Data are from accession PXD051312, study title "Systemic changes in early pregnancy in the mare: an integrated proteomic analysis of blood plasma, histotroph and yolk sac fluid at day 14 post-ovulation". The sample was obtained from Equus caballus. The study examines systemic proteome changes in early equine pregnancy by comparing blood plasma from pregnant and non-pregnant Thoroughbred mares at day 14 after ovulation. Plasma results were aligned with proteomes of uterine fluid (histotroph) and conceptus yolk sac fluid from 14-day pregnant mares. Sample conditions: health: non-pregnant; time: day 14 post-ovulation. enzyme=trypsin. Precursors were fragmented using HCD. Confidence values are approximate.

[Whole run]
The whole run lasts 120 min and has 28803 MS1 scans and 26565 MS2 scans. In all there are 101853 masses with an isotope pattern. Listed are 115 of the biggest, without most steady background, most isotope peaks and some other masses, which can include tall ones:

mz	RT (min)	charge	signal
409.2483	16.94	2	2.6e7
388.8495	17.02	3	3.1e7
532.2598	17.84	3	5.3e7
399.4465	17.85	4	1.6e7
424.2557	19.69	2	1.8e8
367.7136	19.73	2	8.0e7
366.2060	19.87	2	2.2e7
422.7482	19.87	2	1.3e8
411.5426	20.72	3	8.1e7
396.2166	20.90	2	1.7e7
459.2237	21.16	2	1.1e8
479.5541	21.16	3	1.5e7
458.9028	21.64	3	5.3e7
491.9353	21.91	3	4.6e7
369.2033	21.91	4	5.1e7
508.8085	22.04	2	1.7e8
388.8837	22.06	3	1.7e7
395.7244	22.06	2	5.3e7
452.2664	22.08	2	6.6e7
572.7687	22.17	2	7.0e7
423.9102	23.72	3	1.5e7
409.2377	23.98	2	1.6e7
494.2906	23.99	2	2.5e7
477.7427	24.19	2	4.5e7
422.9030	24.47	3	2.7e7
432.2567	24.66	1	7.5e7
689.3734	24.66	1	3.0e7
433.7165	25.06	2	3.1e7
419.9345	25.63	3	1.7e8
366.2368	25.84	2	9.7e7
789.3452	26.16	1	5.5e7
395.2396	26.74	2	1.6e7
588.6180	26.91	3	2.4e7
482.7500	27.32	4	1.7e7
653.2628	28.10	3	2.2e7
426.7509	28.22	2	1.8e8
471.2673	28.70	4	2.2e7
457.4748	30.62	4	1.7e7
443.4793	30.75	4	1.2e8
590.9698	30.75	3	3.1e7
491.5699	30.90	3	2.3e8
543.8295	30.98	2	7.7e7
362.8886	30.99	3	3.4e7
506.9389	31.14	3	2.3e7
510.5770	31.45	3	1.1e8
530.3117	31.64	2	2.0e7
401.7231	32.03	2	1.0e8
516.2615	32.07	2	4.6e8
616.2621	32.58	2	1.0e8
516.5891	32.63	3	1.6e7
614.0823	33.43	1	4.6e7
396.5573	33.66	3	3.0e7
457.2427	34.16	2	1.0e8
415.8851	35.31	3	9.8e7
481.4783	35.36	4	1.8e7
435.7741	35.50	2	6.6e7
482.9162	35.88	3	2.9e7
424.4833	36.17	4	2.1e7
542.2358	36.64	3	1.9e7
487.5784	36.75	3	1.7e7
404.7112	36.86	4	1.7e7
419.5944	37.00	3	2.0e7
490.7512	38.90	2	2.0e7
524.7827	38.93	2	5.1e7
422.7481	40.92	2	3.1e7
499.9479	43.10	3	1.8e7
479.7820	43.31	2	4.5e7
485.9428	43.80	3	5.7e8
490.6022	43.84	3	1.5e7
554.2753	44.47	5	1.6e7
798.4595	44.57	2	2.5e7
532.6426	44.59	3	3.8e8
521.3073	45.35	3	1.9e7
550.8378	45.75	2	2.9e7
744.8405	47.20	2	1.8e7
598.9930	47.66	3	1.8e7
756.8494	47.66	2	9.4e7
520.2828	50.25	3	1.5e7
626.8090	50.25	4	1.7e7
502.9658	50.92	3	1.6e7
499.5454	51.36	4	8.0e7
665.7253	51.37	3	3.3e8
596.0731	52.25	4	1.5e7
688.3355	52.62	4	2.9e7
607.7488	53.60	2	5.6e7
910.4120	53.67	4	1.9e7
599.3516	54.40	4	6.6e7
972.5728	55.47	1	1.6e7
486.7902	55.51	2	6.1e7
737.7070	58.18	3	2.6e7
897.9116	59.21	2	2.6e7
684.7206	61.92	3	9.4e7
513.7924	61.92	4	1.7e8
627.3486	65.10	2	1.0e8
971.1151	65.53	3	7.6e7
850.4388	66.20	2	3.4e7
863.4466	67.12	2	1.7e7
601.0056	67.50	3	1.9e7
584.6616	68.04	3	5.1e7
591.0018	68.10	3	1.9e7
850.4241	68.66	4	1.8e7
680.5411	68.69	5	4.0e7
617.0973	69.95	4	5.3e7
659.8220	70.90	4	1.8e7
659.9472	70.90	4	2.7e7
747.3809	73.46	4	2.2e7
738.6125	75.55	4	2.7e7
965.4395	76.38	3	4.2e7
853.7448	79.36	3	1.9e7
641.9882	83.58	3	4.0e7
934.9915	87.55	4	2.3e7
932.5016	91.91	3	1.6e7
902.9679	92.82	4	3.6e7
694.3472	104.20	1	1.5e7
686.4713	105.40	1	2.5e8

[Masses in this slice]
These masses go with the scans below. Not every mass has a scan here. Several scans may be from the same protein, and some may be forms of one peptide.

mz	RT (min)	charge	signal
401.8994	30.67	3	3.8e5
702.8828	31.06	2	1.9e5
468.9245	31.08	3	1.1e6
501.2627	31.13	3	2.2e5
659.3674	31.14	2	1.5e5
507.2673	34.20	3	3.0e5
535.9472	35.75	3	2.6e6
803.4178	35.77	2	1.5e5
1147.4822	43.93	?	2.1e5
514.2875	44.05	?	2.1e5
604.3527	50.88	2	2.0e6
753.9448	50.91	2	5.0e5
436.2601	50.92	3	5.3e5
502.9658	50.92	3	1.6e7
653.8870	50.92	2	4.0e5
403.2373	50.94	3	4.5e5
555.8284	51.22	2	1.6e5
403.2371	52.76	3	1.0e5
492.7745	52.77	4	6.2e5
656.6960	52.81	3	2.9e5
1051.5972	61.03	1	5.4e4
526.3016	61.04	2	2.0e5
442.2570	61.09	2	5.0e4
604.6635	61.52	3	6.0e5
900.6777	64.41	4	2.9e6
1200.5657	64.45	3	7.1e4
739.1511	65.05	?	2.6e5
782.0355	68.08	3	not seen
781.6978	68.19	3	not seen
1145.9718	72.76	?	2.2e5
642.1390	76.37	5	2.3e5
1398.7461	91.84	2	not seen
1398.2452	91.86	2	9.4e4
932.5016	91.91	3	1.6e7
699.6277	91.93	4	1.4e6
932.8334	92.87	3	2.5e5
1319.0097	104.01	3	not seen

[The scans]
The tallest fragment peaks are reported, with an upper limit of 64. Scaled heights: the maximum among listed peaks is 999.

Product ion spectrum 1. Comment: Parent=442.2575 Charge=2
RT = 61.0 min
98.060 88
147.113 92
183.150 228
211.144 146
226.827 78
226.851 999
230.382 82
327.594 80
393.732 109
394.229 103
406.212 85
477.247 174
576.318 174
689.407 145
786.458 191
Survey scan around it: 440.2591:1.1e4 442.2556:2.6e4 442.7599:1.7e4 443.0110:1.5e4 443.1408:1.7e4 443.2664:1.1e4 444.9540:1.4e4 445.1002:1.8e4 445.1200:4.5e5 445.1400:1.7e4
Possible peptides:
1) PPLVAC(cam)VK | 99%
Assignments: y(1) at 147.113; y(7)²⁺ at 393.732; y(3) at 406.212; y(4) at 477.247; y(5) at 576.318; y(6) at 689.407; y(7) at 786.458

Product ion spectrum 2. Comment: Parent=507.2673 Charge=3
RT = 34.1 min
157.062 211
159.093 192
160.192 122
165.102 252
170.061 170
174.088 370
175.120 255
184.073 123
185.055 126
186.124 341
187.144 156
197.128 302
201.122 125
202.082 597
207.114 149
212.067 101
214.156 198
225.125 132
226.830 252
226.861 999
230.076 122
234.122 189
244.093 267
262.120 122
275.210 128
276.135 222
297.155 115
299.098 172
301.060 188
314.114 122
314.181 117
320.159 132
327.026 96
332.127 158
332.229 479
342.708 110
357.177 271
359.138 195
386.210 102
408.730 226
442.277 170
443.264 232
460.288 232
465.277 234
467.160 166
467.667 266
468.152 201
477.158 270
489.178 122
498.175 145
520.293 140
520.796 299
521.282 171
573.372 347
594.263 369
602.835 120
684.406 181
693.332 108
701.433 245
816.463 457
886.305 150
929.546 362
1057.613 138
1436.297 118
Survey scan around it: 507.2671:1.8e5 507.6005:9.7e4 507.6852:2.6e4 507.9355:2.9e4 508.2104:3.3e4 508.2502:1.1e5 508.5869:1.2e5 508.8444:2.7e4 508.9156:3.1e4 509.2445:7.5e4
Possible peptides:
1) NSNFQLN(deam)QLQGKK | 99%
Assignments: a(2) at 174.088; b(2)-H2O at 184.073; b(2)-NH3 at 185.055; b(2) at 202.082; y(2) at 275.210; b(3)-NH3 at 299.098; int. QGK at 314.181; y(3) at 332.229; y(6)-NH3²⁺ at 342.708; int. QLN(deam) at 357.177; y(7)²⁺ at 408.730; y(4)-H2O at 442.277; y(4)-NH3 at 443.264; y(4) at 460.288; y(8)²⁺ at 465.277; y(9)-NH3²⁺ at 520.796; y(5) at 573.372; y(10)²⁺ at 602.835; y(6)-NH3 at 684.406; y(6) at 701.433; y(7) at 816.463; y(8) at 929.546; y(9) at 1057.613

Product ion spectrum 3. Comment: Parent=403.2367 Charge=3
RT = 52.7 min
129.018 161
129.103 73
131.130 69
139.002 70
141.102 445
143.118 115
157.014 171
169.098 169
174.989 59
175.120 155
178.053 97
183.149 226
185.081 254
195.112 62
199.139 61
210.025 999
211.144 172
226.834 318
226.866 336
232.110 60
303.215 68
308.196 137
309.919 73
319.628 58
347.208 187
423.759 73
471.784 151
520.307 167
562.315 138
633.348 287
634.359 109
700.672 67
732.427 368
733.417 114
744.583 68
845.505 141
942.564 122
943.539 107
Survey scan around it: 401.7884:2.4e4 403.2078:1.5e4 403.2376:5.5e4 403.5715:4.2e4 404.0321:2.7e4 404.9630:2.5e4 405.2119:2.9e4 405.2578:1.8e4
Possible peptides:
1) PAPPLVAC(cam)VKR | 99%
Assignments: a(2) at 141.102; b(2) at 169.098; y(1) at 175.120; y(2) at 303.215; int. PPL at 308.196; y(9)³⁺ at 347.208; y(8)²⁺ at 471.784; y(9)²⁺ at 520.307; y(4) at 562.315; y(5) at 633.348; y(6) at 732.427; y(7) at 845.505; y(8) at 942.564

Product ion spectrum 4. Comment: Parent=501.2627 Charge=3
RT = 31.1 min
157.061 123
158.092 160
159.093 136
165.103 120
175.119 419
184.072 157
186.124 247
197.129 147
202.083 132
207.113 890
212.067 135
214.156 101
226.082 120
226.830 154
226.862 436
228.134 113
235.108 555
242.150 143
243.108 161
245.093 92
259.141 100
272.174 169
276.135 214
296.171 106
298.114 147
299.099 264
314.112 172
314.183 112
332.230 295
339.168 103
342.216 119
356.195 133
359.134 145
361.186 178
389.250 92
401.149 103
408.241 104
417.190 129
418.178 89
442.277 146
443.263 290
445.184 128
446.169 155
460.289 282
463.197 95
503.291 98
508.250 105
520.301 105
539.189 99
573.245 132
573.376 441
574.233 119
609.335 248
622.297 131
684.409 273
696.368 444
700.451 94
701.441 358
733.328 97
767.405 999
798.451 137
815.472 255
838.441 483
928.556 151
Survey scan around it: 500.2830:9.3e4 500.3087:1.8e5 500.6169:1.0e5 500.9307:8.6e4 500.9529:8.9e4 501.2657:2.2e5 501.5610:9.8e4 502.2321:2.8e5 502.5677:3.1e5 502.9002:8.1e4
Compared with scan 2, the neutral mass is about 18.01 Da lighter. Recurring here: scan 2's b(2), y(3), y(4), y(5) and y(6).
Possible peptides:
1) NSNFQ(-nh3)LNQLQGKK | 75%
Assignments: b(2)-H2O at 184.072; b(2) at 202.083; b(3)-H2O at 298.114; b(3)-NH3 at 299.099; int. QGK at 314.183; y(3) at 332.230; int. Q(-nh3)LN at 339.168; int. LNQ at 356.195; y(7)²⁺ at 408.241; y(4)-H2O at 442.277; y(4)-NH3 at 443.263; b(4)-H2O at 445.184; b(4)-NH3 at 446.169; y(4) at 460.289; b(4) at 463.197; y(9)²⁺ at 520.301; y(5) at 573.376; b(5) at 574.233; y(6)-NH3 at 684.409; y(6) at 701.441; y(7)-NH3 at 798.451; y(7) at 815.472; y(8) at 928.556

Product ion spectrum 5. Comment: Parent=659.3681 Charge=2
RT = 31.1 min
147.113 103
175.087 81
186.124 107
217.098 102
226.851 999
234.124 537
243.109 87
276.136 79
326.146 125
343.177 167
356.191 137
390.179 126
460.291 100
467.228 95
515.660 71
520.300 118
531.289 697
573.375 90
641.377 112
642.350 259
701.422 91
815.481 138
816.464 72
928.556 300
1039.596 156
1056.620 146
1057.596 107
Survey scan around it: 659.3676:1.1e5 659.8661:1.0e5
Possible peptides:
1) NFQLNQLQGKK | 99%
Assignments: y(1) at 147.113; a(2) at 234.124; b(3) at 390.179; y(4) at 460.291; y(9)-NH3²⁺ at 520.300; y(5) at 573.375; y(7) at 815.481; y(8) at 928.556; y(9)-NH3 at 1039.596; y(9) at 1056.620

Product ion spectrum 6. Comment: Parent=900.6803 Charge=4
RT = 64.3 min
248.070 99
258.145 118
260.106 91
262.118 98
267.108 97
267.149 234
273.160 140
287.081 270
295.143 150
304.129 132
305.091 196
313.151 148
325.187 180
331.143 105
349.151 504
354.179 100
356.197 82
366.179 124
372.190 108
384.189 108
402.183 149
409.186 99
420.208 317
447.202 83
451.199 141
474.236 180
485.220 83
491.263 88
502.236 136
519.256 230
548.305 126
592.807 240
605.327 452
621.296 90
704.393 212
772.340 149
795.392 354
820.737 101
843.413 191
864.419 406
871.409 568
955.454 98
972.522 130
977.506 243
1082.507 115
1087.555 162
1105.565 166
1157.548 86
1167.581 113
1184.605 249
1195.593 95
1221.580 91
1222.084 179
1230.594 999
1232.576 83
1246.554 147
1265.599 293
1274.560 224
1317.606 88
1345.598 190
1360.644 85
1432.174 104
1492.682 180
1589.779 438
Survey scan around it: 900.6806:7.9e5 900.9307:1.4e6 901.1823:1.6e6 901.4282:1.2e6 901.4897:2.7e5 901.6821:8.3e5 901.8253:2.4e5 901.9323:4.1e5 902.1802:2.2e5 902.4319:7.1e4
Possible peptides:
1) AVSNFFAGSC(cam)VPC(cam)ADRTAVPNLC(cam)QLC(cam)VGKGTDK | 90%
Assignments: int. SC(cam) at 248.070; b(3) at 258.145; int. C(cam)V at 260.106; int. NF at 262.118; int. FF-CO at 267.149; int. GSC(cam)-H2O at 287.081; int. FF at 295.143; int. GSC(cam) at 305.091; int. PNL at 325.187; int. SNF-H2O at 331.143; int. SNF at 349.151; b(4)-H2O at 354.179; int. FFA at 366.179; b(4) at 372.190; int. LC(cam)Q at 402.183; int. NFF at 409.186; y(4) at 420.208; int. PNLC(cam) at 485.220; a(5) at 491.263; b(5)-NH3 at 502.236; b(5) at 519.256; y(5) at 548.305; y(6) at 605.327; y(7) at 704.393; y(14)²⁺ at 795.392; y(22)³⁺ at 820.737; y(8) at 864.419; y(9) at 977.506; y(10)-H2O at 1087.555; y(10) at 1105.565; y(22)-H2O²⁺ at 1221.580; y(22)-NH3²⁺ at 1222.084; y(22)²⁺ at 1230.594; y(11) at 1265.599; y(26)²⁺ at 1432.174; y(14) at 1589.779

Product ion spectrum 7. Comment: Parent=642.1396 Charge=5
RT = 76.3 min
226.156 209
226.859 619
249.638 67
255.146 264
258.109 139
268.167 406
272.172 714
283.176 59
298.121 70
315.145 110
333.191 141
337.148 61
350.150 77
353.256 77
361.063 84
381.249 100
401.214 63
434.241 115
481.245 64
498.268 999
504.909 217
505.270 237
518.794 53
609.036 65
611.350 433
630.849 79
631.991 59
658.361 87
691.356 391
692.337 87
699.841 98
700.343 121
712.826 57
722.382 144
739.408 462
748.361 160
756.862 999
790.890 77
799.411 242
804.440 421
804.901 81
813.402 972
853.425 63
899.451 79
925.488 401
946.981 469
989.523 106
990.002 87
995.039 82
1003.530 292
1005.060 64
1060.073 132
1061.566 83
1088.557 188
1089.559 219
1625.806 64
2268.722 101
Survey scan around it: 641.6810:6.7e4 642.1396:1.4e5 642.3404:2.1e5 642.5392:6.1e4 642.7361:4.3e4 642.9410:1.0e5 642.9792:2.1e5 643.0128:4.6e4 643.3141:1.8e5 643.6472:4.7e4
Possible peptides:
1) KSC(cam)HTGLGRSAGWNIPIGLLYWQLPEPR | 90%
Assignments: y(4)²⁺ at 249.638; y(2)-NH3 at 255.146; int. PIG at 268.167; y(2) at 272.172; int. WQ at 315.145; int. YW at 350.150; int. IPIG at 381.249; y(3) at 401.214; y(4)-NH3 at 481.245; y(4) at 498.268; b(14)³⁺ at 504.909; y(5) at 611.350; b(13)²⁺ at 699.841; b(13)²⁺ 13C at 700.343; y(6)-NH3 at 722.382; y(6) at 739.408; b(14)²⁺ at 756.862; b(15)-NH3²⁺ at 804.901; b(15)²⁺ at 813.402; b(16)-NH3²⁺ at 853.425; y(7) at 925.488; b(18)²⁺ at 946.981; y(16)-NH3²⁺ at 989.523; b(19)²⁺ at 1003.530; b(20)²⁺ at 1060.073; y(8) at 1088.557; y(8) 13C at 1089.559; b(15) at 1625.806

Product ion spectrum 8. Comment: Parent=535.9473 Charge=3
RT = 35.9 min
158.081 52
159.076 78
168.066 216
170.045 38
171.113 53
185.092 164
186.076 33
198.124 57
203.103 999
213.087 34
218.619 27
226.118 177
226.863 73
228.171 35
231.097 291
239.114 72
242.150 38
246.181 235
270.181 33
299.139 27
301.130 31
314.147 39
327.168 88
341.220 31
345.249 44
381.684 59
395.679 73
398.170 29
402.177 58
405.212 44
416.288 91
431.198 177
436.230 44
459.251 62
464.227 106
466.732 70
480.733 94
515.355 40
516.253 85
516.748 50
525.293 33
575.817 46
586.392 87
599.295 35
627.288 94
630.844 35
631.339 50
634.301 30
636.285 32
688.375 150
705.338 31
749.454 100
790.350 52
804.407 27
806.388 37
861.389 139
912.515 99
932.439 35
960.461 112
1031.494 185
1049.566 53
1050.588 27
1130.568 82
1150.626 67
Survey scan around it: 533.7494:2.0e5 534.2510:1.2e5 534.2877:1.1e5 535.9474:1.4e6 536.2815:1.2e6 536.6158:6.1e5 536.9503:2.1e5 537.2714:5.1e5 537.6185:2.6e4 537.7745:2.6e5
Possible peptides:
1) TEPQTHYYAVAVVK | 99%
Assignments: int. AV at 171.113; int. PQ-CO at 198.124; a(2) at 203.103; b(2)-H2O at 213.087; int. PQ at 226.118; y(2)-H2O at 228.171; b(2) at 231.097; int. TH at 239.114; int. AVA at 242.150; y(2) at 246.181; int. VAV at 270.181; int. HY at 301.130; int. PQT at 327.168; int. AVAV at 341.220; y(3) at 345.249; int. YYA at 398.170; int. THY at 402.177; int. YAVA at 405.212; y(4) at 416.288; y(12)³⁺ at 459.251; int. PQTH at 464.227; y(5) at 515.355; y(9)²⁺ at 525.293; y(10)²⁺ at 575.817; y(6) at 586.392; int. PQTHY at 627.288; y(11)-H2O²⁺ at 630.844; y(12)²⁺ at 688.375; y(7) at 749.454; int. PQTHYY at 790.350; y(8) at 912.515; y(10) at 1150.626

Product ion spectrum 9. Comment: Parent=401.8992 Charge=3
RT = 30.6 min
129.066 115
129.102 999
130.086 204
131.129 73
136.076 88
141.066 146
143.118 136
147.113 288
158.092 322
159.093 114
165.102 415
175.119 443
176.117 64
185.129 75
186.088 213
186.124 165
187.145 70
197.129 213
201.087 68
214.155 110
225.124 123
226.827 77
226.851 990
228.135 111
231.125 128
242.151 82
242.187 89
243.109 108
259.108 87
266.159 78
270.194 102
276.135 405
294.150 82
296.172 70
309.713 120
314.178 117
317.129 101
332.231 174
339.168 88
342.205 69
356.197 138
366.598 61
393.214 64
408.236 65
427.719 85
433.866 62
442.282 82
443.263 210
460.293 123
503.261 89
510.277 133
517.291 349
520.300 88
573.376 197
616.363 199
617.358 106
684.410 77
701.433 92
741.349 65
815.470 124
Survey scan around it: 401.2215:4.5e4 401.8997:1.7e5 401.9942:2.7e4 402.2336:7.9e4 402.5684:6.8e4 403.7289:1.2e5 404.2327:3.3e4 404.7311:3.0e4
Against scan 5, the neutral mass is about 114.05 Da lighter. The peaks in common include scan 5's y(1), y(4), y(5) and y(7). Moved by the same mass: scan 5's b(3) to 276.135 (b(2) here).
Possible peptides:
1) FQLNQLQGKK | 99%
Assignments: y(1)-H2O at 129.102; y(1)-NH3 at 130.086; y(1) at 147.113; b(2)-NH3 at 259.108; b(2) at 276.135; y(3) at 332.231; int. QLN at 356.197; y(7)²⁺ at 408.236; y(4)-H2O at 442.282; y(4)-NH3 at 443.263; y(4) at 460.293; b(4) at 503.261; y(9)-NH3²⁺ at 520.300; y(5) at 573.376; y(6)-NH3 at 684.410; y(6) at 701.433; y(7) at 815.470

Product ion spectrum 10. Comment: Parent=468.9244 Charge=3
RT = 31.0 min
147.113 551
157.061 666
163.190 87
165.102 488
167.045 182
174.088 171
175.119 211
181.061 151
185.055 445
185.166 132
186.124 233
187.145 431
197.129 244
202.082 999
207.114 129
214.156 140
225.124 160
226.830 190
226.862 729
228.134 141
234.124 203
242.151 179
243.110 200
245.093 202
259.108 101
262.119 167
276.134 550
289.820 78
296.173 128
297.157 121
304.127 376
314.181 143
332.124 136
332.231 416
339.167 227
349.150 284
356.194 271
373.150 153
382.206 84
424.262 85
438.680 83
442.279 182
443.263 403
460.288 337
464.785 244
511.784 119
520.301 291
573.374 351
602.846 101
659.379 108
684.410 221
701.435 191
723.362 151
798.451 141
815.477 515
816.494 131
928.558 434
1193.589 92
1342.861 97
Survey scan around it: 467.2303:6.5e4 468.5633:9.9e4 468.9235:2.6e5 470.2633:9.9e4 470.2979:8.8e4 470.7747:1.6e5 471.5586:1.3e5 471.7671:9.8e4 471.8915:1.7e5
Against scan 5, this peptide measures about 87.03 Da heavier. Recurring here: that scan's y(1), y(4), y(5), y(7) and y(8).
Possible peptides:
1) SNFQLNQLQGKK | 99%
Assignments: y(1) at 147.113; a(2) at 174.088; b(2)-NH3 at 185.055; int. GK at 186.124; b(2) at 202.082; int. QL-CO at 214.156; int. LN at 228.134; int. NF-CO at 234.124; int. QL at 242.151; int. NQ at 243.110; int. NF at 262.119; int. FQ at 276.134; int. QGK at 314.181; b(3)-NH3 at 332.124; y(3) at 332.231; b(3) at 349.150; int. QLN at 356.194; y(4)-H2O at 442.279; y(4)-NH3 at 443.263; y(4) at 460.288; y(8)²⁺ at 464.785; y(9)-NH3²⁺ at 520.301; y(5) at 573.374; y(11)²⁺ at 659.379; y(6)-NH3 at 684.410; y(6) at 701.435; y(7)-NH3 at 798.451; y(7) at 815.477; y(8) at 928.558

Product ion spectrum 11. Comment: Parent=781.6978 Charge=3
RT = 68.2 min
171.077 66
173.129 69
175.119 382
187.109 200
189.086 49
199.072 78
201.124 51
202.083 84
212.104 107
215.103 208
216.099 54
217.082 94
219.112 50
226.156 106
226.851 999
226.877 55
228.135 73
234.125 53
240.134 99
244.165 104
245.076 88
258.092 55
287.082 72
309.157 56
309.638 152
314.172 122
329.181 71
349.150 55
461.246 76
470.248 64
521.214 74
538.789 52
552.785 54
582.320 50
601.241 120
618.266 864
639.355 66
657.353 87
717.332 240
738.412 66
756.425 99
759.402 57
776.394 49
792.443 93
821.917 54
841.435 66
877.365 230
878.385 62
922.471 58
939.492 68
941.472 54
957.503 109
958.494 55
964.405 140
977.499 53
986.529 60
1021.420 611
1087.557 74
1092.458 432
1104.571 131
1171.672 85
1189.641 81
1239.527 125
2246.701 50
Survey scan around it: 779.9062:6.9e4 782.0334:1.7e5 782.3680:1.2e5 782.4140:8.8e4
Possible peptides:
1) ESLQKAVSNFFAGSC(cam)VPC(cam)ADR | 99%
Assignments: int. SL-CO at 173.129; y(1) at 175.119; int. VS at 187.109; a(2) at 189.086; b(2)-H2O at 199.072; int. SL at 201.124; int. SN at 202.083; int. AGS at 216.099; b(2) at 217.082; int. FA at 219.112; int. PC(cam) at 258.092; y(5)²⁺ at 309.638; b(6)²⁺ at 329.181; int. SNF at 349.150; b(9)-H2O²⁺ at 470.248; y(4) at 521.214; b(10)²⁺ at 552.785; y(5)-NH3 at 601.241; y(5) at 618.266; b(6) at 657.353; y(6) at 717.332; b(7)-H2O at 738.412; b(7) at 756.425; y(7) at 877.365; b(9)-H2O at 939.492; b(9) at 957.503; y(8) at 964.405; y(9) at 1021.420; y(10) at 1092.458; b(10) at 1104.571; y(11) at 1239.527

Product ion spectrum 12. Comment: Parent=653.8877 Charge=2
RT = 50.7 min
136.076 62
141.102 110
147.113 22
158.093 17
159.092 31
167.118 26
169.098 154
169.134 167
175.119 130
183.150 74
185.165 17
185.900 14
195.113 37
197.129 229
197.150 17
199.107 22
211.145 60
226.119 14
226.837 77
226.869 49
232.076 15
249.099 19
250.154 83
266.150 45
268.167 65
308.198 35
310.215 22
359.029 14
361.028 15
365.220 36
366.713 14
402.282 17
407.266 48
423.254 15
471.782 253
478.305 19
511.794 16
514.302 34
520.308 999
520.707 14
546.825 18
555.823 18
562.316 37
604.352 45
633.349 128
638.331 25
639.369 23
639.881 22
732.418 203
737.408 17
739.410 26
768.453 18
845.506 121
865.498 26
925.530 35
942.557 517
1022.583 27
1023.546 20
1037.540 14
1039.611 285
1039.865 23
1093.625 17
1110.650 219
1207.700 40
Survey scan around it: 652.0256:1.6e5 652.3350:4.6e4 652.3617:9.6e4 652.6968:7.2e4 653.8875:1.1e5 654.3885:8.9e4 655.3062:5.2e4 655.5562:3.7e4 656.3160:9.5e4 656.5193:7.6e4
Relative to scan 3, the neutral mass is about 99.07 Da heavier. The peaks in common include scan 3's y(1), y(4), y(5), y(6), y(7), y(8), y(8)²⁺ and y(9)²⁺. Shifted by that mass: scan 3's b(2) to 268.167 (b(3) here), y(2) to 402.282 (y(3) here).
Possible peptides:
1) VPAPPLVAC(cam)VKR | 99%
Assignments: int. PA-CO at 141.102; y(1)-NH3 at 158.093; int. PP-CO at 167.118; int. PA at 169.098; a(2) at 169.134; y(1) at 175.119; int. PL-CO at 183.150; int. PP at 195.113; b(2) at 197.129; int. PL at 211.145; int. AC(cam) at 232.076; b(3)-H2O at 250.154; int. PAP at 266.150; b(3) at 268.167; int. PPL at 308.198; int. PLV at 310.215; b(4) at 365.220; y(6)²⁺ at 366.713; y(3) at 402.282; int. PPLV at 407.266; y(7)²⁺ at 423.254; y(8)²⁺ at 471.782; int. PPLVA at 478.305; y(9)-NH3²⁺ at 511.794; y(9)²⁺ at 520.308; y(10)²⁺ at 555.823; y(4) at 562.316; y(11)²⁺ at 604.352; y(5) at 633.349; int. PPLVAC(cam) at 638.331; y(6) at 732.418; y(7) at 845.506; y(8)-NH3 at 925.530; y(8) at 942.557; y(9)-NH3 at 1022.583; y(9) at 1039.611; y(10)-NH3 at 1093.625; y(10) at 1110.650; y(11) at 1207.700

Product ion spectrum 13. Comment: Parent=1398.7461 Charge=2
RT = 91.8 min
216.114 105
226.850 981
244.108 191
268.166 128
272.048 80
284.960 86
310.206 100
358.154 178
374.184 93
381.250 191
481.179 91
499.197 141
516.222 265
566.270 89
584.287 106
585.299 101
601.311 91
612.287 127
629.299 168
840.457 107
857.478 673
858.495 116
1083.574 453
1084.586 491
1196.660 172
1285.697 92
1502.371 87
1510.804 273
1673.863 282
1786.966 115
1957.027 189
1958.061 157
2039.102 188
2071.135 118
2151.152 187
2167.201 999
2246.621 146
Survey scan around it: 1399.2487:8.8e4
Possible peptides:
1) SAGWNIPIGLLYWQLPEPRESLQK picked at isotope +1 | 90%
Assignments: int. GW-CO at 216.114; int. GW at 244.108; int. PIG at 268.166; int. IPIG at 381.250; b(5)-NH3 at 499.197; b(5) at 516.222; a(6) at 601.311; b(6)-NH3 at 612.287; b(6) at 629.299; y(7)-NH3 at 840.457; y(7) at 857.478; y(9) at 1083.574; y(9) 13C at 1084.586; y(10) at 1196.660; b(12) at 1285.697; y(12) at 1510.804; y(13) at 1673.863; y(14) at 1786.966; y(16) at 1957.027; y(18) at 2167.201

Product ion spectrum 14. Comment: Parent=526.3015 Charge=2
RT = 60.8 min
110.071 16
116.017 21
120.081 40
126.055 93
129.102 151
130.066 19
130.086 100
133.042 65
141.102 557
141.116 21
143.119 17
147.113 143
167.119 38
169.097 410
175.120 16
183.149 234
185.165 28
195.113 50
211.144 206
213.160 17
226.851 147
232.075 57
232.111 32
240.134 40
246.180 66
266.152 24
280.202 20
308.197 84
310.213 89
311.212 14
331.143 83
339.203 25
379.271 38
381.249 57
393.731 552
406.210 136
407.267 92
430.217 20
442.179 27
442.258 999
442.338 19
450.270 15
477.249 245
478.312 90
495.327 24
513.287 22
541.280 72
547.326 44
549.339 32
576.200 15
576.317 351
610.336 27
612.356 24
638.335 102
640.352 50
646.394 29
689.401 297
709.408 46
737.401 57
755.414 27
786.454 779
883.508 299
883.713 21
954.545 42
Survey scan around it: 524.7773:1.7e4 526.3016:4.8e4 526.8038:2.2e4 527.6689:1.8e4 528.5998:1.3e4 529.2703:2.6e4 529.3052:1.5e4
Against scan 3, this peptide measures about 156.10 Da lighter. Shared peaks include scan 3's b(2). Shifted by that mass: scan 3's y(2) to 147.113 (y(1) here), y(4) to 406.210 (y(3) here), y(5) to 477.249 (y(4) here), y(6) to 576.317 (y(5) here), y(7) to 689.401 (y(6) here).
Possible peptides:
1) PAPPLVAC(cam)VK | 99%
Assignments: y(1)-H2O at 129.102; y(1)-NH3 at 130.086; immonium C(cam) at 133.042; a(2) at 141.102; y(1) at 147.113; int. PP-CO at 167.119; b(2) at 169.097; int. PL-CO at 183.149; int. LV-CO at 185.165; int. PP at 195.113; int. PL at 211.144; int. LV at 213.160; int. AC(cam) at 232.075; y(2) at 246.180; b(3) at 266.152; int. PPL at 308.197; int. PLV at 310.213; int. VAC(cam) at 331.143; int. PLVA at 381.249; y(7)²⁺ at 393.731; y(3) at 406.210; int. PPLV at 407.267; y(8)²⁺ at 442.258; y(4) at 477.249; int. PLVAC(cam) at 541.280; y(5) at 576.317; int. PPLVAC(cam) at 638.335; int. PLVAC(cam)V at 640.352; b(7) at 646.394; y(6) at 689.401; y(7) at 786.454; y(8) at 883.508; y(9) at 954.545

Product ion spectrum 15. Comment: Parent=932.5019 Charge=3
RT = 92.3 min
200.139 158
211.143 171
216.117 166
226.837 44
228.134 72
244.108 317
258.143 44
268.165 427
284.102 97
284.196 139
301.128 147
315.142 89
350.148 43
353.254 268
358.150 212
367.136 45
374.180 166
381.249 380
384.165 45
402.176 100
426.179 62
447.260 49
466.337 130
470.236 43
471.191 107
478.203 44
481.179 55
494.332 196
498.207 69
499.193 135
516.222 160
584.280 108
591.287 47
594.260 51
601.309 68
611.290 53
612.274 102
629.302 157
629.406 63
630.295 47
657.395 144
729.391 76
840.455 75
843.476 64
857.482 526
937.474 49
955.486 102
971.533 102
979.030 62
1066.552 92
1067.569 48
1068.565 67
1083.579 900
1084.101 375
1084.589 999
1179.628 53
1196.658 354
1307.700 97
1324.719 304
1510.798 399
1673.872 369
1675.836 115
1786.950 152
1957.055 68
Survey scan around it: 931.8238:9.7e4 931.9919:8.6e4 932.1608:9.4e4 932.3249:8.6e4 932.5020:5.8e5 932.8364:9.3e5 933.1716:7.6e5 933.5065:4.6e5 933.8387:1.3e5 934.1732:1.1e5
Possible peptides:
1) SAGWNIPIGLLYWQLPEPRESLQK | 90%
Assignments: int. NI-CO at 200.139; int. IP at 211.143; int. NI at 228.134; int. GW at 244.108; y(2)-NH3 at 258.143; int. PIG at 268.165; int. IGL at 284.196; int. WN at 301.128; int. WQ at 315.142; int. YW at 350.148; int. GWN at 358.150; a(4) at 374.180; int. IPIG at 381.249; b(4)-H2O at 384.165; b(4) at 402.176; int. GLLY at 447.260; int. PRES at 470.236; int. PIGLL at 494.332; b(5)-H2O at 498.207; b(5)-NH3 at 499.193; b(5) at 516.222; a(6) at 601.309; b(6)-H2O at 611.290; b(6)-NH3 at 612.274; b(6) at 629.302; int. PIGLLY at 657.395; y(7)-NH3 at 840.455; y(7) at 857.482; y(16)²⁺ at 979.030; y(9)-NH3 at 1066.552; y(9) at 1083.579; y(18)²⁺ at 1084.101; y(9) 13C at 1084.589; y(10)-NH3 at 1179.628; y(10) at 1196.658; y(11)-NH3 at 1307.700; y(11) at 1324.719; y(12) at 1510.798; y(13) at 1673.872; y(14) at 1786.950; y(16) at 1957.055

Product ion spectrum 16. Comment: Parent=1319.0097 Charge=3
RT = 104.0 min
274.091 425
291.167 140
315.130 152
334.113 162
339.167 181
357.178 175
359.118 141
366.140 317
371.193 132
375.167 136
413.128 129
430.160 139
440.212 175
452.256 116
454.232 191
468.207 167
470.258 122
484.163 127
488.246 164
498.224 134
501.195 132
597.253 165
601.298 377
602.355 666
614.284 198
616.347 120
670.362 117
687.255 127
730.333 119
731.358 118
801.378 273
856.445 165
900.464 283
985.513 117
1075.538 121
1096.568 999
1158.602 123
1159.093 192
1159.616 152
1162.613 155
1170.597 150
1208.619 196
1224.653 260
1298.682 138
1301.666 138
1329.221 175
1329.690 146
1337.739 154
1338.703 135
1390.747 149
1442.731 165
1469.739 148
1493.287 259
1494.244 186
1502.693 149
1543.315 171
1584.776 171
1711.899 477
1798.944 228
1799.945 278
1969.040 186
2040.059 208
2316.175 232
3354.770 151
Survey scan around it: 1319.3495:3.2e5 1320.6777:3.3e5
Possible peptides:
1) AIADNEADAVTLDAGLVFEAGLSPYNLKPVVAEFYGSK | 90%
Assignments: y(3) at 291.167; int. NEA at 315.130; int. ADAV at 357.178; int. DNE at 359.118; b(4) at 371.193; int. PYN at 375.167; int. ADNE at 430.160; y(4) at 454.232; b(5)-NH3 at 468.207; b(6)-NH3 at 597.253; y(5) at 601.298; b(6) at 614.284; int. PYNLK at 616.347; y(6) at 730.333; y(7) at 801.378; y(15)²⁺ at 856.445; y(8) at 900.464; y(10) at 1096.568; y(21)²⁺ at 1158.602; y(21)²⁺ 13C at 1159.093; y(11) at 1224.653; y(12) at 1337.739; y(27)²⁺ at 1442.731; b(29)-H2O²⁺ at 1469.739; y(28)²⁺ at 1493.287; y(15) at 1711.899; y(16) at 1798.944; y(16) 13C at 1799.945; y(18) at 1969.040; y(19) at 2040.059; y(21) at 2316.175; b(33) at 3354.770

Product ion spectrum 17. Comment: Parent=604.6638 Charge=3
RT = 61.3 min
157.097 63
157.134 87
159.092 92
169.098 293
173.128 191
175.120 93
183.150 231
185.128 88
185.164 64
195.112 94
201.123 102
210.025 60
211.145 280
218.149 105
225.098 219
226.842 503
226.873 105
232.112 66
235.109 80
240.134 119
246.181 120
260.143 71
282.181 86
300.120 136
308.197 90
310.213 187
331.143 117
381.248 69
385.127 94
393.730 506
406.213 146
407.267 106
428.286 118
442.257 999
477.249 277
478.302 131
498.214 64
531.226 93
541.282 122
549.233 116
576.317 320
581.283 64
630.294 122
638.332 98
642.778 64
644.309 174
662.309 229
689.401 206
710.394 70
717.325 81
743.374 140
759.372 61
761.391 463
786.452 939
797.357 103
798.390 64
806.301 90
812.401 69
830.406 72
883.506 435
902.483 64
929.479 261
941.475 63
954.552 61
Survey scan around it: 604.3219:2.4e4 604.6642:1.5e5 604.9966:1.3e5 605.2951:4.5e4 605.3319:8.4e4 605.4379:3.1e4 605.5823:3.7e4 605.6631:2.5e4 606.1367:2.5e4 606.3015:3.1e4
Compared with scan 14, the neutral mass is about 760.38 Da heavier. The peaks in common include scan 14's y(4), y(5), y(6), y(7), y(7)²⁺, y(8), y(8)²⁺ and y(9). Shifted by that mass: that scan's b(2) to 929.479 (b(9) here).
Possible peptides:
1) DSMKSIVPAPPLVAC(cam)VK | 99%
Assignments: int. PA at 169.098; int. SI-CO at 173.128; int. PL-CO at 183.150; int. PP at 195.112; int. SI at 201.123; int. PL at 211.145; y(2) at 246.181; int. MK at 260.143; int. PPL at 308.197; int. IVP at 310.213; int. VAC(cam) at 331.143; int. IVPA at 381.248; y(7)²⁺ at 393.730; y(3) at 406.213; int. PPLV at 407.267; int. KSIV at 428.286; y(8)²⁺ at 442.257; y(4) at 477.249; int. PPLVA at 478.302; b(5)-H2O at 531.226; int. PLVAC(cam) at 541.282; b(5) at 549.233; y(5) at 576.317; int. PPLVAC(cam) at 638.332; b(6)-H2O at 644.309; y(6) at 689.401; b(7)-H2O at 743.374; b(7) at 761.391; y(7) at 786.452; y(8) at 883.506; b(9) at 929.479; y(9) at 954.552

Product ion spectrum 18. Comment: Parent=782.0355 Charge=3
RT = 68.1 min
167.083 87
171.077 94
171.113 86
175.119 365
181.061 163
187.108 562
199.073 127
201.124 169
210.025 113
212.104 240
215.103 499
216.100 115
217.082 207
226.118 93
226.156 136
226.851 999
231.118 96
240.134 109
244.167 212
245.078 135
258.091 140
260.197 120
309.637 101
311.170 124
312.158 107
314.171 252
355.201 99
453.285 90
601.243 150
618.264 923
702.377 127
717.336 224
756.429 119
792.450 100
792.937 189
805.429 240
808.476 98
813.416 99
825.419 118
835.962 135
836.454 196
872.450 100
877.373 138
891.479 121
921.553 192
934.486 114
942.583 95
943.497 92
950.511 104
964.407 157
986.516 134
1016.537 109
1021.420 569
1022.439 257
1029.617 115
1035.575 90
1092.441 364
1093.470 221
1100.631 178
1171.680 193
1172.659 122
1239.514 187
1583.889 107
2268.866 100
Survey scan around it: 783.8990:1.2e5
Possible peptides:
1) ESLQKAVSNFFAGSC(cam)VPC(cam)ADR picked at isotope +1 | 98%
Assignments: y(1) at 175.119; b(2)-H2O at 199.073; int. AGS at 216.100; b(2) at 217.082; y(5)²⁺ at 309.637; b(3)-H2O at 312.158; y(5)-NH3 at 601.243; y(5) at 618.264; y(6) at 717.336; b(7) at 756.429; y(7) at 877.373; y(8) at 964.407; y(9) at 1021.420; y(10) at 1092.441; y(11) at 1239.514

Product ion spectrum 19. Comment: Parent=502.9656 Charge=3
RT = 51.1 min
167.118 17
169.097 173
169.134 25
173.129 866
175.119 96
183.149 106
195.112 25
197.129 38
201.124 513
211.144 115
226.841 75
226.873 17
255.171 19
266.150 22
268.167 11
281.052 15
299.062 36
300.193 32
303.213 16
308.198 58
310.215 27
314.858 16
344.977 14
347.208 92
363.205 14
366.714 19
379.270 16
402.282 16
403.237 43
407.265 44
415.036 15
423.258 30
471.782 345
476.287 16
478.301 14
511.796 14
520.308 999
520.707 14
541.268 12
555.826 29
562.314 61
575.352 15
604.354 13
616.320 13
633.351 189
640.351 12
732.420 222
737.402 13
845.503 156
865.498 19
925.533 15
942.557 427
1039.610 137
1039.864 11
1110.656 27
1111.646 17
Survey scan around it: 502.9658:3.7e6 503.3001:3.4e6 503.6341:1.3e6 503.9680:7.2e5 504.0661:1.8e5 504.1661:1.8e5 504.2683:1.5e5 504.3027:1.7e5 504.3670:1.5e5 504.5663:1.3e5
Against scan 12, this peptide measures about 200.11 Da heavier. The two peak together, so the shorter may have broken off the longer in the ion source. Recurring here: scan 12's y(7)²⁺, y(8), y(8)²⁺, y(9), y(9)²⁺, y(10), y(10)²⁺ and y(11)²⁺.
Possible peptides:
1) SIVPAPPLVAC(cam)VKR | 99%
Assignments: int. PP-CO at 167.118; int. PA at 169.097; int. VP-CO at 169.134; a(2) at 173.129; y(1) at 175.119; int. PL-CO at 183.149; int. PP at 195.112; int. VP at 197.129; b(2) at 201.124; int. PL at 211.144; int. PAP at 266.150; int. VPA at 268.167; b(3) at 300.193; y(2) at 303.213; int. PPL at 308.198; int. IVP at 310.215; int. PAPP at 363.205; y(6)²⁺ at 366.714; y(3) at 402.282; y(11)³⁺ at 403.237; int. PPLV at 407.265; y(7)²⁺ at 423.258; y(8)²⁺ at 471.782; int. PAPPL at 476.287; int. PPLVA at 478.301; y(9)-NH3²⁺ at 511.796; y(9)²⁺ at 520.308; y(10)²⁺ at 555.826; y(4) at 562.314; int. PAPPLV at 575.352; y(11)²⁺ at 604.354; y(5)-NH3 at 616.320; y(5) at 633.351; int. PLVAC(cam)V at 640.351; y(6) at 732.420; y(7) at 845.503; y(8)-NH3 at 925.533; y(8) at 942.557; y(9) at 1039.610; y(10) at 1110.656

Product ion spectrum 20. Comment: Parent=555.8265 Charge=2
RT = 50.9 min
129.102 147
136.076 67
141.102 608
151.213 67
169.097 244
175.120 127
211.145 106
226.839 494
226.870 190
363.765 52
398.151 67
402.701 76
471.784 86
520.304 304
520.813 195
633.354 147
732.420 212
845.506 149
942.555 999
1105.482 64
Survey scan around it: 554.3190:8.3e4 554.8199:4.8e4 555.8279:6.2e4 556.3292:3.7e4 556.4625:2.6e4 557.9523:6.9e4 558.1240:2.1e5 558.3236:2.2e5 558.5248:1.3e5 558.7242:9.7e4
Compared with scan 3, this peptide measures about 97.05 Da lighter. The peaks in common include that scan's y(1), y(5), y(6), y(7), y(8), y(8)²⁺ and y(9)²⁺.
Possible peptides:
1) APPLVAC(cam)VKR | 99%
Assignments: a(2) at 141.102; b(2) at 169.097; y(1) at 175.120; int. PL at 211.145; y(8)²⁺ at 471.784; y(9)²⁺ at 520.304; y(5) at 633.354; y(6) at 732.420; y(7) at 845.506; y(8) at 942.555

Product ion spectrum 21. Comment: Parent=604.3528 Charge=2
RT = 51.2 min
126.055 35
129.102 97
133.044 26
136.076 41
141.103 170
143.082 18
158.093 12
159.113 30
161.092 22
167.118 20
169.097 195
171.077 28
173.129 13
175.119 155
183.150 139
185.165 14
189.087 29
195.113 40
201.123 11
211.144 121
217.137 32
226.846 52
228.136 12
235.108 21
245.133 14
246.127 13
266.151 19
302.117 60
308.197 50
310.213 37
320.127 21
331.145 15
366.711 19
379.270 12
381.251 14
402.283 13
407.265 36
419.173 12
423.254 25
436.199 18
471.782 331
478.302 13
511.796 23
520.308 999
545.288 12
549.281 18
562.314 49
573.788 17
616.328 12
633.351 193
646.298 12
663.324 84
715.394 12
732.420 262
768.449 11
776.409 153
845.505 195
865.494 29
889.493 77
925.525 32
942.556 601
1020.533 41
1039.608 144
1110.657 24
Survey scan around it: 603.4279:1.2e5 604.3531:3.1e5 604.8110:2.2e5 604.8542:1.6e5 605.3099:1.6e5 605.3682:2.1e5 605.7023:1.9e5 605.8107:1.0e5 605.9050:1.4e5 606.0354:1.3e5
Same neutral mass as scan 3, in a different charge state, but 2 min earlier. The peaks in common include scan 3's y(1), y(4), y(5), y(6), y(7), y(8), y(8)²⁺ and y(9)²⁺.
Possible peptides:
1) PAPPLVAC(cam)VKR | 99%
Assignments: immonium C(cam) at 133.044; a(2) at 141.103; y(1)-NH3 at 158.093; int. PP-CO at 167.118; b(2) at 169.097; y(1) at 175.119; int. PL-CO at 183.150; int. PP at 195.113; int. PL at 211.144; b(3) at 266.151; int. PPL at 308.197; int. PLV at 310.213; int. VAC(cam) at 331.145; y(6)²⁺ at 366.711; int. PLVA at 381.251; y(3) at 402.283; int. PPLV at 407.265; y(7)²⁺ at 423.254; y(8)²⁺ at 471.782; int. PPLVA at 478.302; y(9)-NH3²⁺ at 511.796; y(9)²⁺ at 520.308; y(4)-NH3 at 545.288; y(4) at 562.314; y(5)-NH3 at 616.328; y(5) at 633.351; y(6)-NH3 at 715.394; y(6) at 732.420; y(7) at 845.505; y(8)-NH3 at 925.525; y(8) at 942.556; y(9) at 1039.608; y(10) at 1110.657

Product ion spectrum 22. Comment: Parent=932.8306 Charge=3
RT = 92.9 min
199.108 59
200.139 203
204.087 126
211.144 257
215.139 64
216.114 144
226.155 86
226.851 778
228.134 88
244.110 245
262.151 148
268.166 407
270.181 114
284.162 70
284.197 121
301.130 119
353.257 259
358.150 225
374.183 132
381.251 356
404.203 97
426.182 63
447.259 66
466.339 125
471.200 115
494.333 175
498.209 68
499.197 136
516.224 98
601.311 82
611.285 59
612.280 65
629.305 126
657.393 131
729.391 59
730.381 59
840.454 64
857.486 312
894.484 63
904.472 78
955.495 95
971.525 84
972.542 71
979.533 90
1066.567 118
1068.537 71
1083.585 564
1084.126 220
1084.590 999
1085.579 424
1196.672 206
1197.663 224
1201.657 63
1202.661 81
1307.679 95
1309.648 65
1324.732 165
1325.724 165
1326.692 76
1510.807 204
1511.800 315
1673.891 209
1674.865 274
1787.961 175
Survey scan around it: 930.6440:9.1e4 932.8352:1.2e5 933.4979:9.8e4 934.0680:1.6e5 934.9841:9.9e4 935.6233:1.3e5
Relative to scan 15, the neutral mass is about 0.99 Da heavier. The peaks in common include that scan's b(5), b(6), y(7), y(9) and y(10). Moved by the same mass, divided by the ion's charge: that scan's y(11) to 1325.724, y(12) to 1511.800, y(13) to 1674.865, y(14) to 1787.961, y(16)²⁺ to 979.533.
Possible peptides:
1) SAGWNIPIGLLYWQ(deam)LPEPRESLQK | 85%
Assignments: int. PIG at 268.166; int. IGL at 284.197; int. IPIG at 381.251; b(5)-H2O at 498.209; b(5)-NH3 at 499.197; b(5) at 516.224; a(6) at 601.311; b(6)-H2O at 611.285; b(6)-NH3 at 612.280; b(6) at 629.305; y(7)-NH3 at 840.454; y(7) at 857.486; y(14)²⁺ at 894.484; y(16)²⁺ at 979.533; y(9)-NH3 at 1066.567; y(9) at 1083.585; y(18)²⁺ at 1084.590; y(10) at 1196.672; y(11)-H2O at 1307.679; y(11) at 1325.724; y(12) at 1511.800; y(13) at 1674.865; y(14) at 1787.961

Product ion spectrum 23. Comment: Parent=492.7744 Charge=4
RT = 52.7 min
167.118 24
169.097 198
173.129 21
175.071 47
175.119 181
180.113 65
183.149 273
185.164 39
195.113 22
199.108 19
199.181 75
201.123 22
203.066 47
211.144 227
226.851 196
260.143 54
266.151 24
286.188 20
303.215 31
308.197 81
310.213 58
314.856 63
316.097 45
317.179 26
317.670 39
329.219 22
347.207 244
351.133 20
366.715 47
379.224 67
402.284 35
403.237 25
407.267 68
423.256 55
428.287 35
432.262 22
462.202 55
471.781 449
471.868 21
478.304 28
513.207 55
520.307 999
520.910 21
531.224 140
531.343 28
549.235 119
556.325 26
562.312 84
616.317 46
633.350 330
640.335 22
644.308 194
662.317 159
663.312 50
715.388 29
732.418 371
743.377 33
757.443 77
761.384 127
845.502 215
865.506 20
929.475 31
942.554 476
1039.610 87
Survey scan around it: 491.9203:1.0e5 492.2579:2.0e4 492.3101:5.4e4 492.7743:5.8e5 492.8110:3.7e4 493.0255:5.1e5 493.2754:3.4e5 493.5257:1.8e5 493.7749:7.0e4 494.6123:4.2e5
Compared with scan 17, the neutral mass is about 156.10 Da heavier. The peaks in common include that scan's b(5), b(7) and b(9). Shifted by that mass: that scan's y(2) to 402.284 (y(3) here), y(3) to 562.312 (y(4) here), y(4) to 633.350 (y(5) here), y(5) to 732.418 (y(6) here), y(6) to 845.502 (y(7) here).
Possible peptides:
1) DSMKSIVPAPPLVAC(cam)VKR | 99%
Assignments: int. PP-CO at 167.118; int. PA at 169.097; int. SI-CO at 173.129; a(2) at 175.071; y(1) at 175.119; int. PL-CO at 183.149; int. PP at 195.113; int. SI at 201.123; b(2) at 203.066; int. PL at 211.144; int. MK at 260.143; int. PAP at 266.151; y(2)-NH3 at 286.188; y(2) at 303.215; int. PPL at 308.197; int. IVP at 310.213; y(8)³⁺ at 314.856; b(3)-H2O at 316.097; y(5)²⁺ at 317.179; int. KSI at 329.219; y(9)³⁺ at 347.207; y(6)²⁺ at 366.715; y(3) at 402.284; y(11)³⁺ at 403.237; int. PPLV at 407.267; y(7)²⁺ at 423.256; int. KSIV at 428.287; b(4) at 462.202; y(8)²⁺ at 471.781; int. PPLVA at 478.304; y(9)²⁺ at 520.307; b(5)-H2O at 531.224; b(5) at 549.235; y(4) at 562.312; y(5)-NH3 at 616.317; y(5) at 633.350; b(6)-H2O at 644.308; b(6) at 662.317; y(6)-NH3 at 715.388; y(6) at 732.418; b(7)-H2O at 743.377; b(7) at 761.384; y(7) at 845.502; b(9) at 929.475; y(8) at 942.554; y(9) at 1039.610

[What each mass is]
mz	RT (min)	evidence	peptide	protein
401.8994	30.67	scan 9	FQLNQLQGKK	TF
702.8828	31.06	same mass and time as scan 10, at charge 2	SNFQLNQLQGKK	TF
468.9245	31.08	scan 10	SNFQLNQLQGKK	TF
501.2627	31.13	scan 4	NSNFQ(-nh3)LNQLQGKK (uncertain)	TF, if the peptide is right
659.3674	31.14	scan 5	NFQLNQLQGKK	TF
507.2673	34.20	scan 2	NSNFQLN(deam)QLQGKK	TF
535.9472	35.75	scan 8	TEPQTHYYAVAVVK	TF
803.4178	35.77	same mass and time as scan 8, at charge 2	TEPQTHYYAVAVVK	TF
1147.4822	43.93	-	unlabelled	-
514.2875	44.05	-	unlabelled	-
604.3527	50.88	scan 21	PAPPLVAC(cam)VKR	TF
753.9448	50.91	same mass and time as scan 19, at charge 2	SIVPAPPLVAC(cam)VKR	TF
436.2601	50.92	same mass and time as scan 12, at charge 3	VPAPPLVAC(cam)VKR	TF
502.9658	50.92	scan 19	SIVPAPPLVAC(cam)VKR	TF
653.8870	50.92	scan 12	VPAPPLVAC(cam)VKR	TF
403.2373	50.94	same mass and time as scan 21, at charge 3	PAPPLVAC(cam)VKR	TF
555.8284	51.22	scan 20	APPLVAC(cam)VKR	TF
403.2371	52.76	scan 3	PAPPLVAC(cam)VKR	TF
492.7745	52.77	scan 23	DSMKSIVPAPPLVAC(cam)VKR	TF
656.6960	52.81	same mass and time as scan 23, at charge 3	DSMKSIVPAPPLVAC(cam)VKR	TF
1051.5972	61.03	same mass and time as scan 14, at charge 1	PAPPLVAC(cam)VK	TF
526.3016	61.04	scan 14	PAPPLVAC(cam)VK	TF
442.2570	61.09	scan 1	PPLVAC(cam)VK	TF
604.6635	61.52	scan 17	DSMKSIVPAPPLVAC(cam)VK	TF
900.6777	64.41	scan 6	AVSNFFAGSC(cam)VPC(cam)ADRTAVPNLC(cam)QLC(cam)VGKGTDK	TF
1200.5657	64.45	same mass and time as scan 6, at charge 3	AVSNFFAGSC(cam)VPC(cam)ADRTAVPNLC(cam)QLC(cam)VGKGTDK	TF
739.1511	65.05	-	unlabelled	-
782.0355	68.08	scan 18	ESLQKAVSNFFAGSC(cam)VPC(cam)ADR picked at isotope +1	TF
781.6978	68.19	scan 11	ESLQKAVSNFFAGSC(cam)VPC(cam)ADR	TF
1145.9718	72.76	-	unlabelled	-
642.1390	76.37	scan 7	KSC(cam)HTGLGRSAGWNIPIGLLYWQLPEPR	TF
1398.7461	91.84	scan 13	SAGWNIPIGLLYWQLPEPRESLQK picked at isotope +1	TF
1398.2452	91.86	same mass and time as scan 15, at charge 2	SAGWNIPIGLLYWQLPEPRESLQK	TF
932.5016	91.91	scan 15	SAGWNIPIGLLYWQLPEPRESLQK	TF
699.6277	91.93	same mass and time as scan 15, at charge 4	SAGWNIPIGLLYWQLPEPRESLQK	TF
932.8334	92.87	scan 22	SAGWNIPIGLLYWQ(deam)LPEPRESLQK	TF
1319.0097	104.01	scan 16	AIADNEADAVTLDAGLVFEAGLSPYNLKPVVAEFYGSK	TF

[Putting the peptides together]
- Scans 1, 2, 3, 5, 6, 7, 8, 9, 10, 11, 12, 13, 14, 15, 16, 17, 18, 19, 20, 21, 22 and 23: 18 peptides of Serotransferrin (TF, P27425). These scans cover residues 41-58, 67-118 and 120-197 of its 706 residues. Scan 4 may belong here too.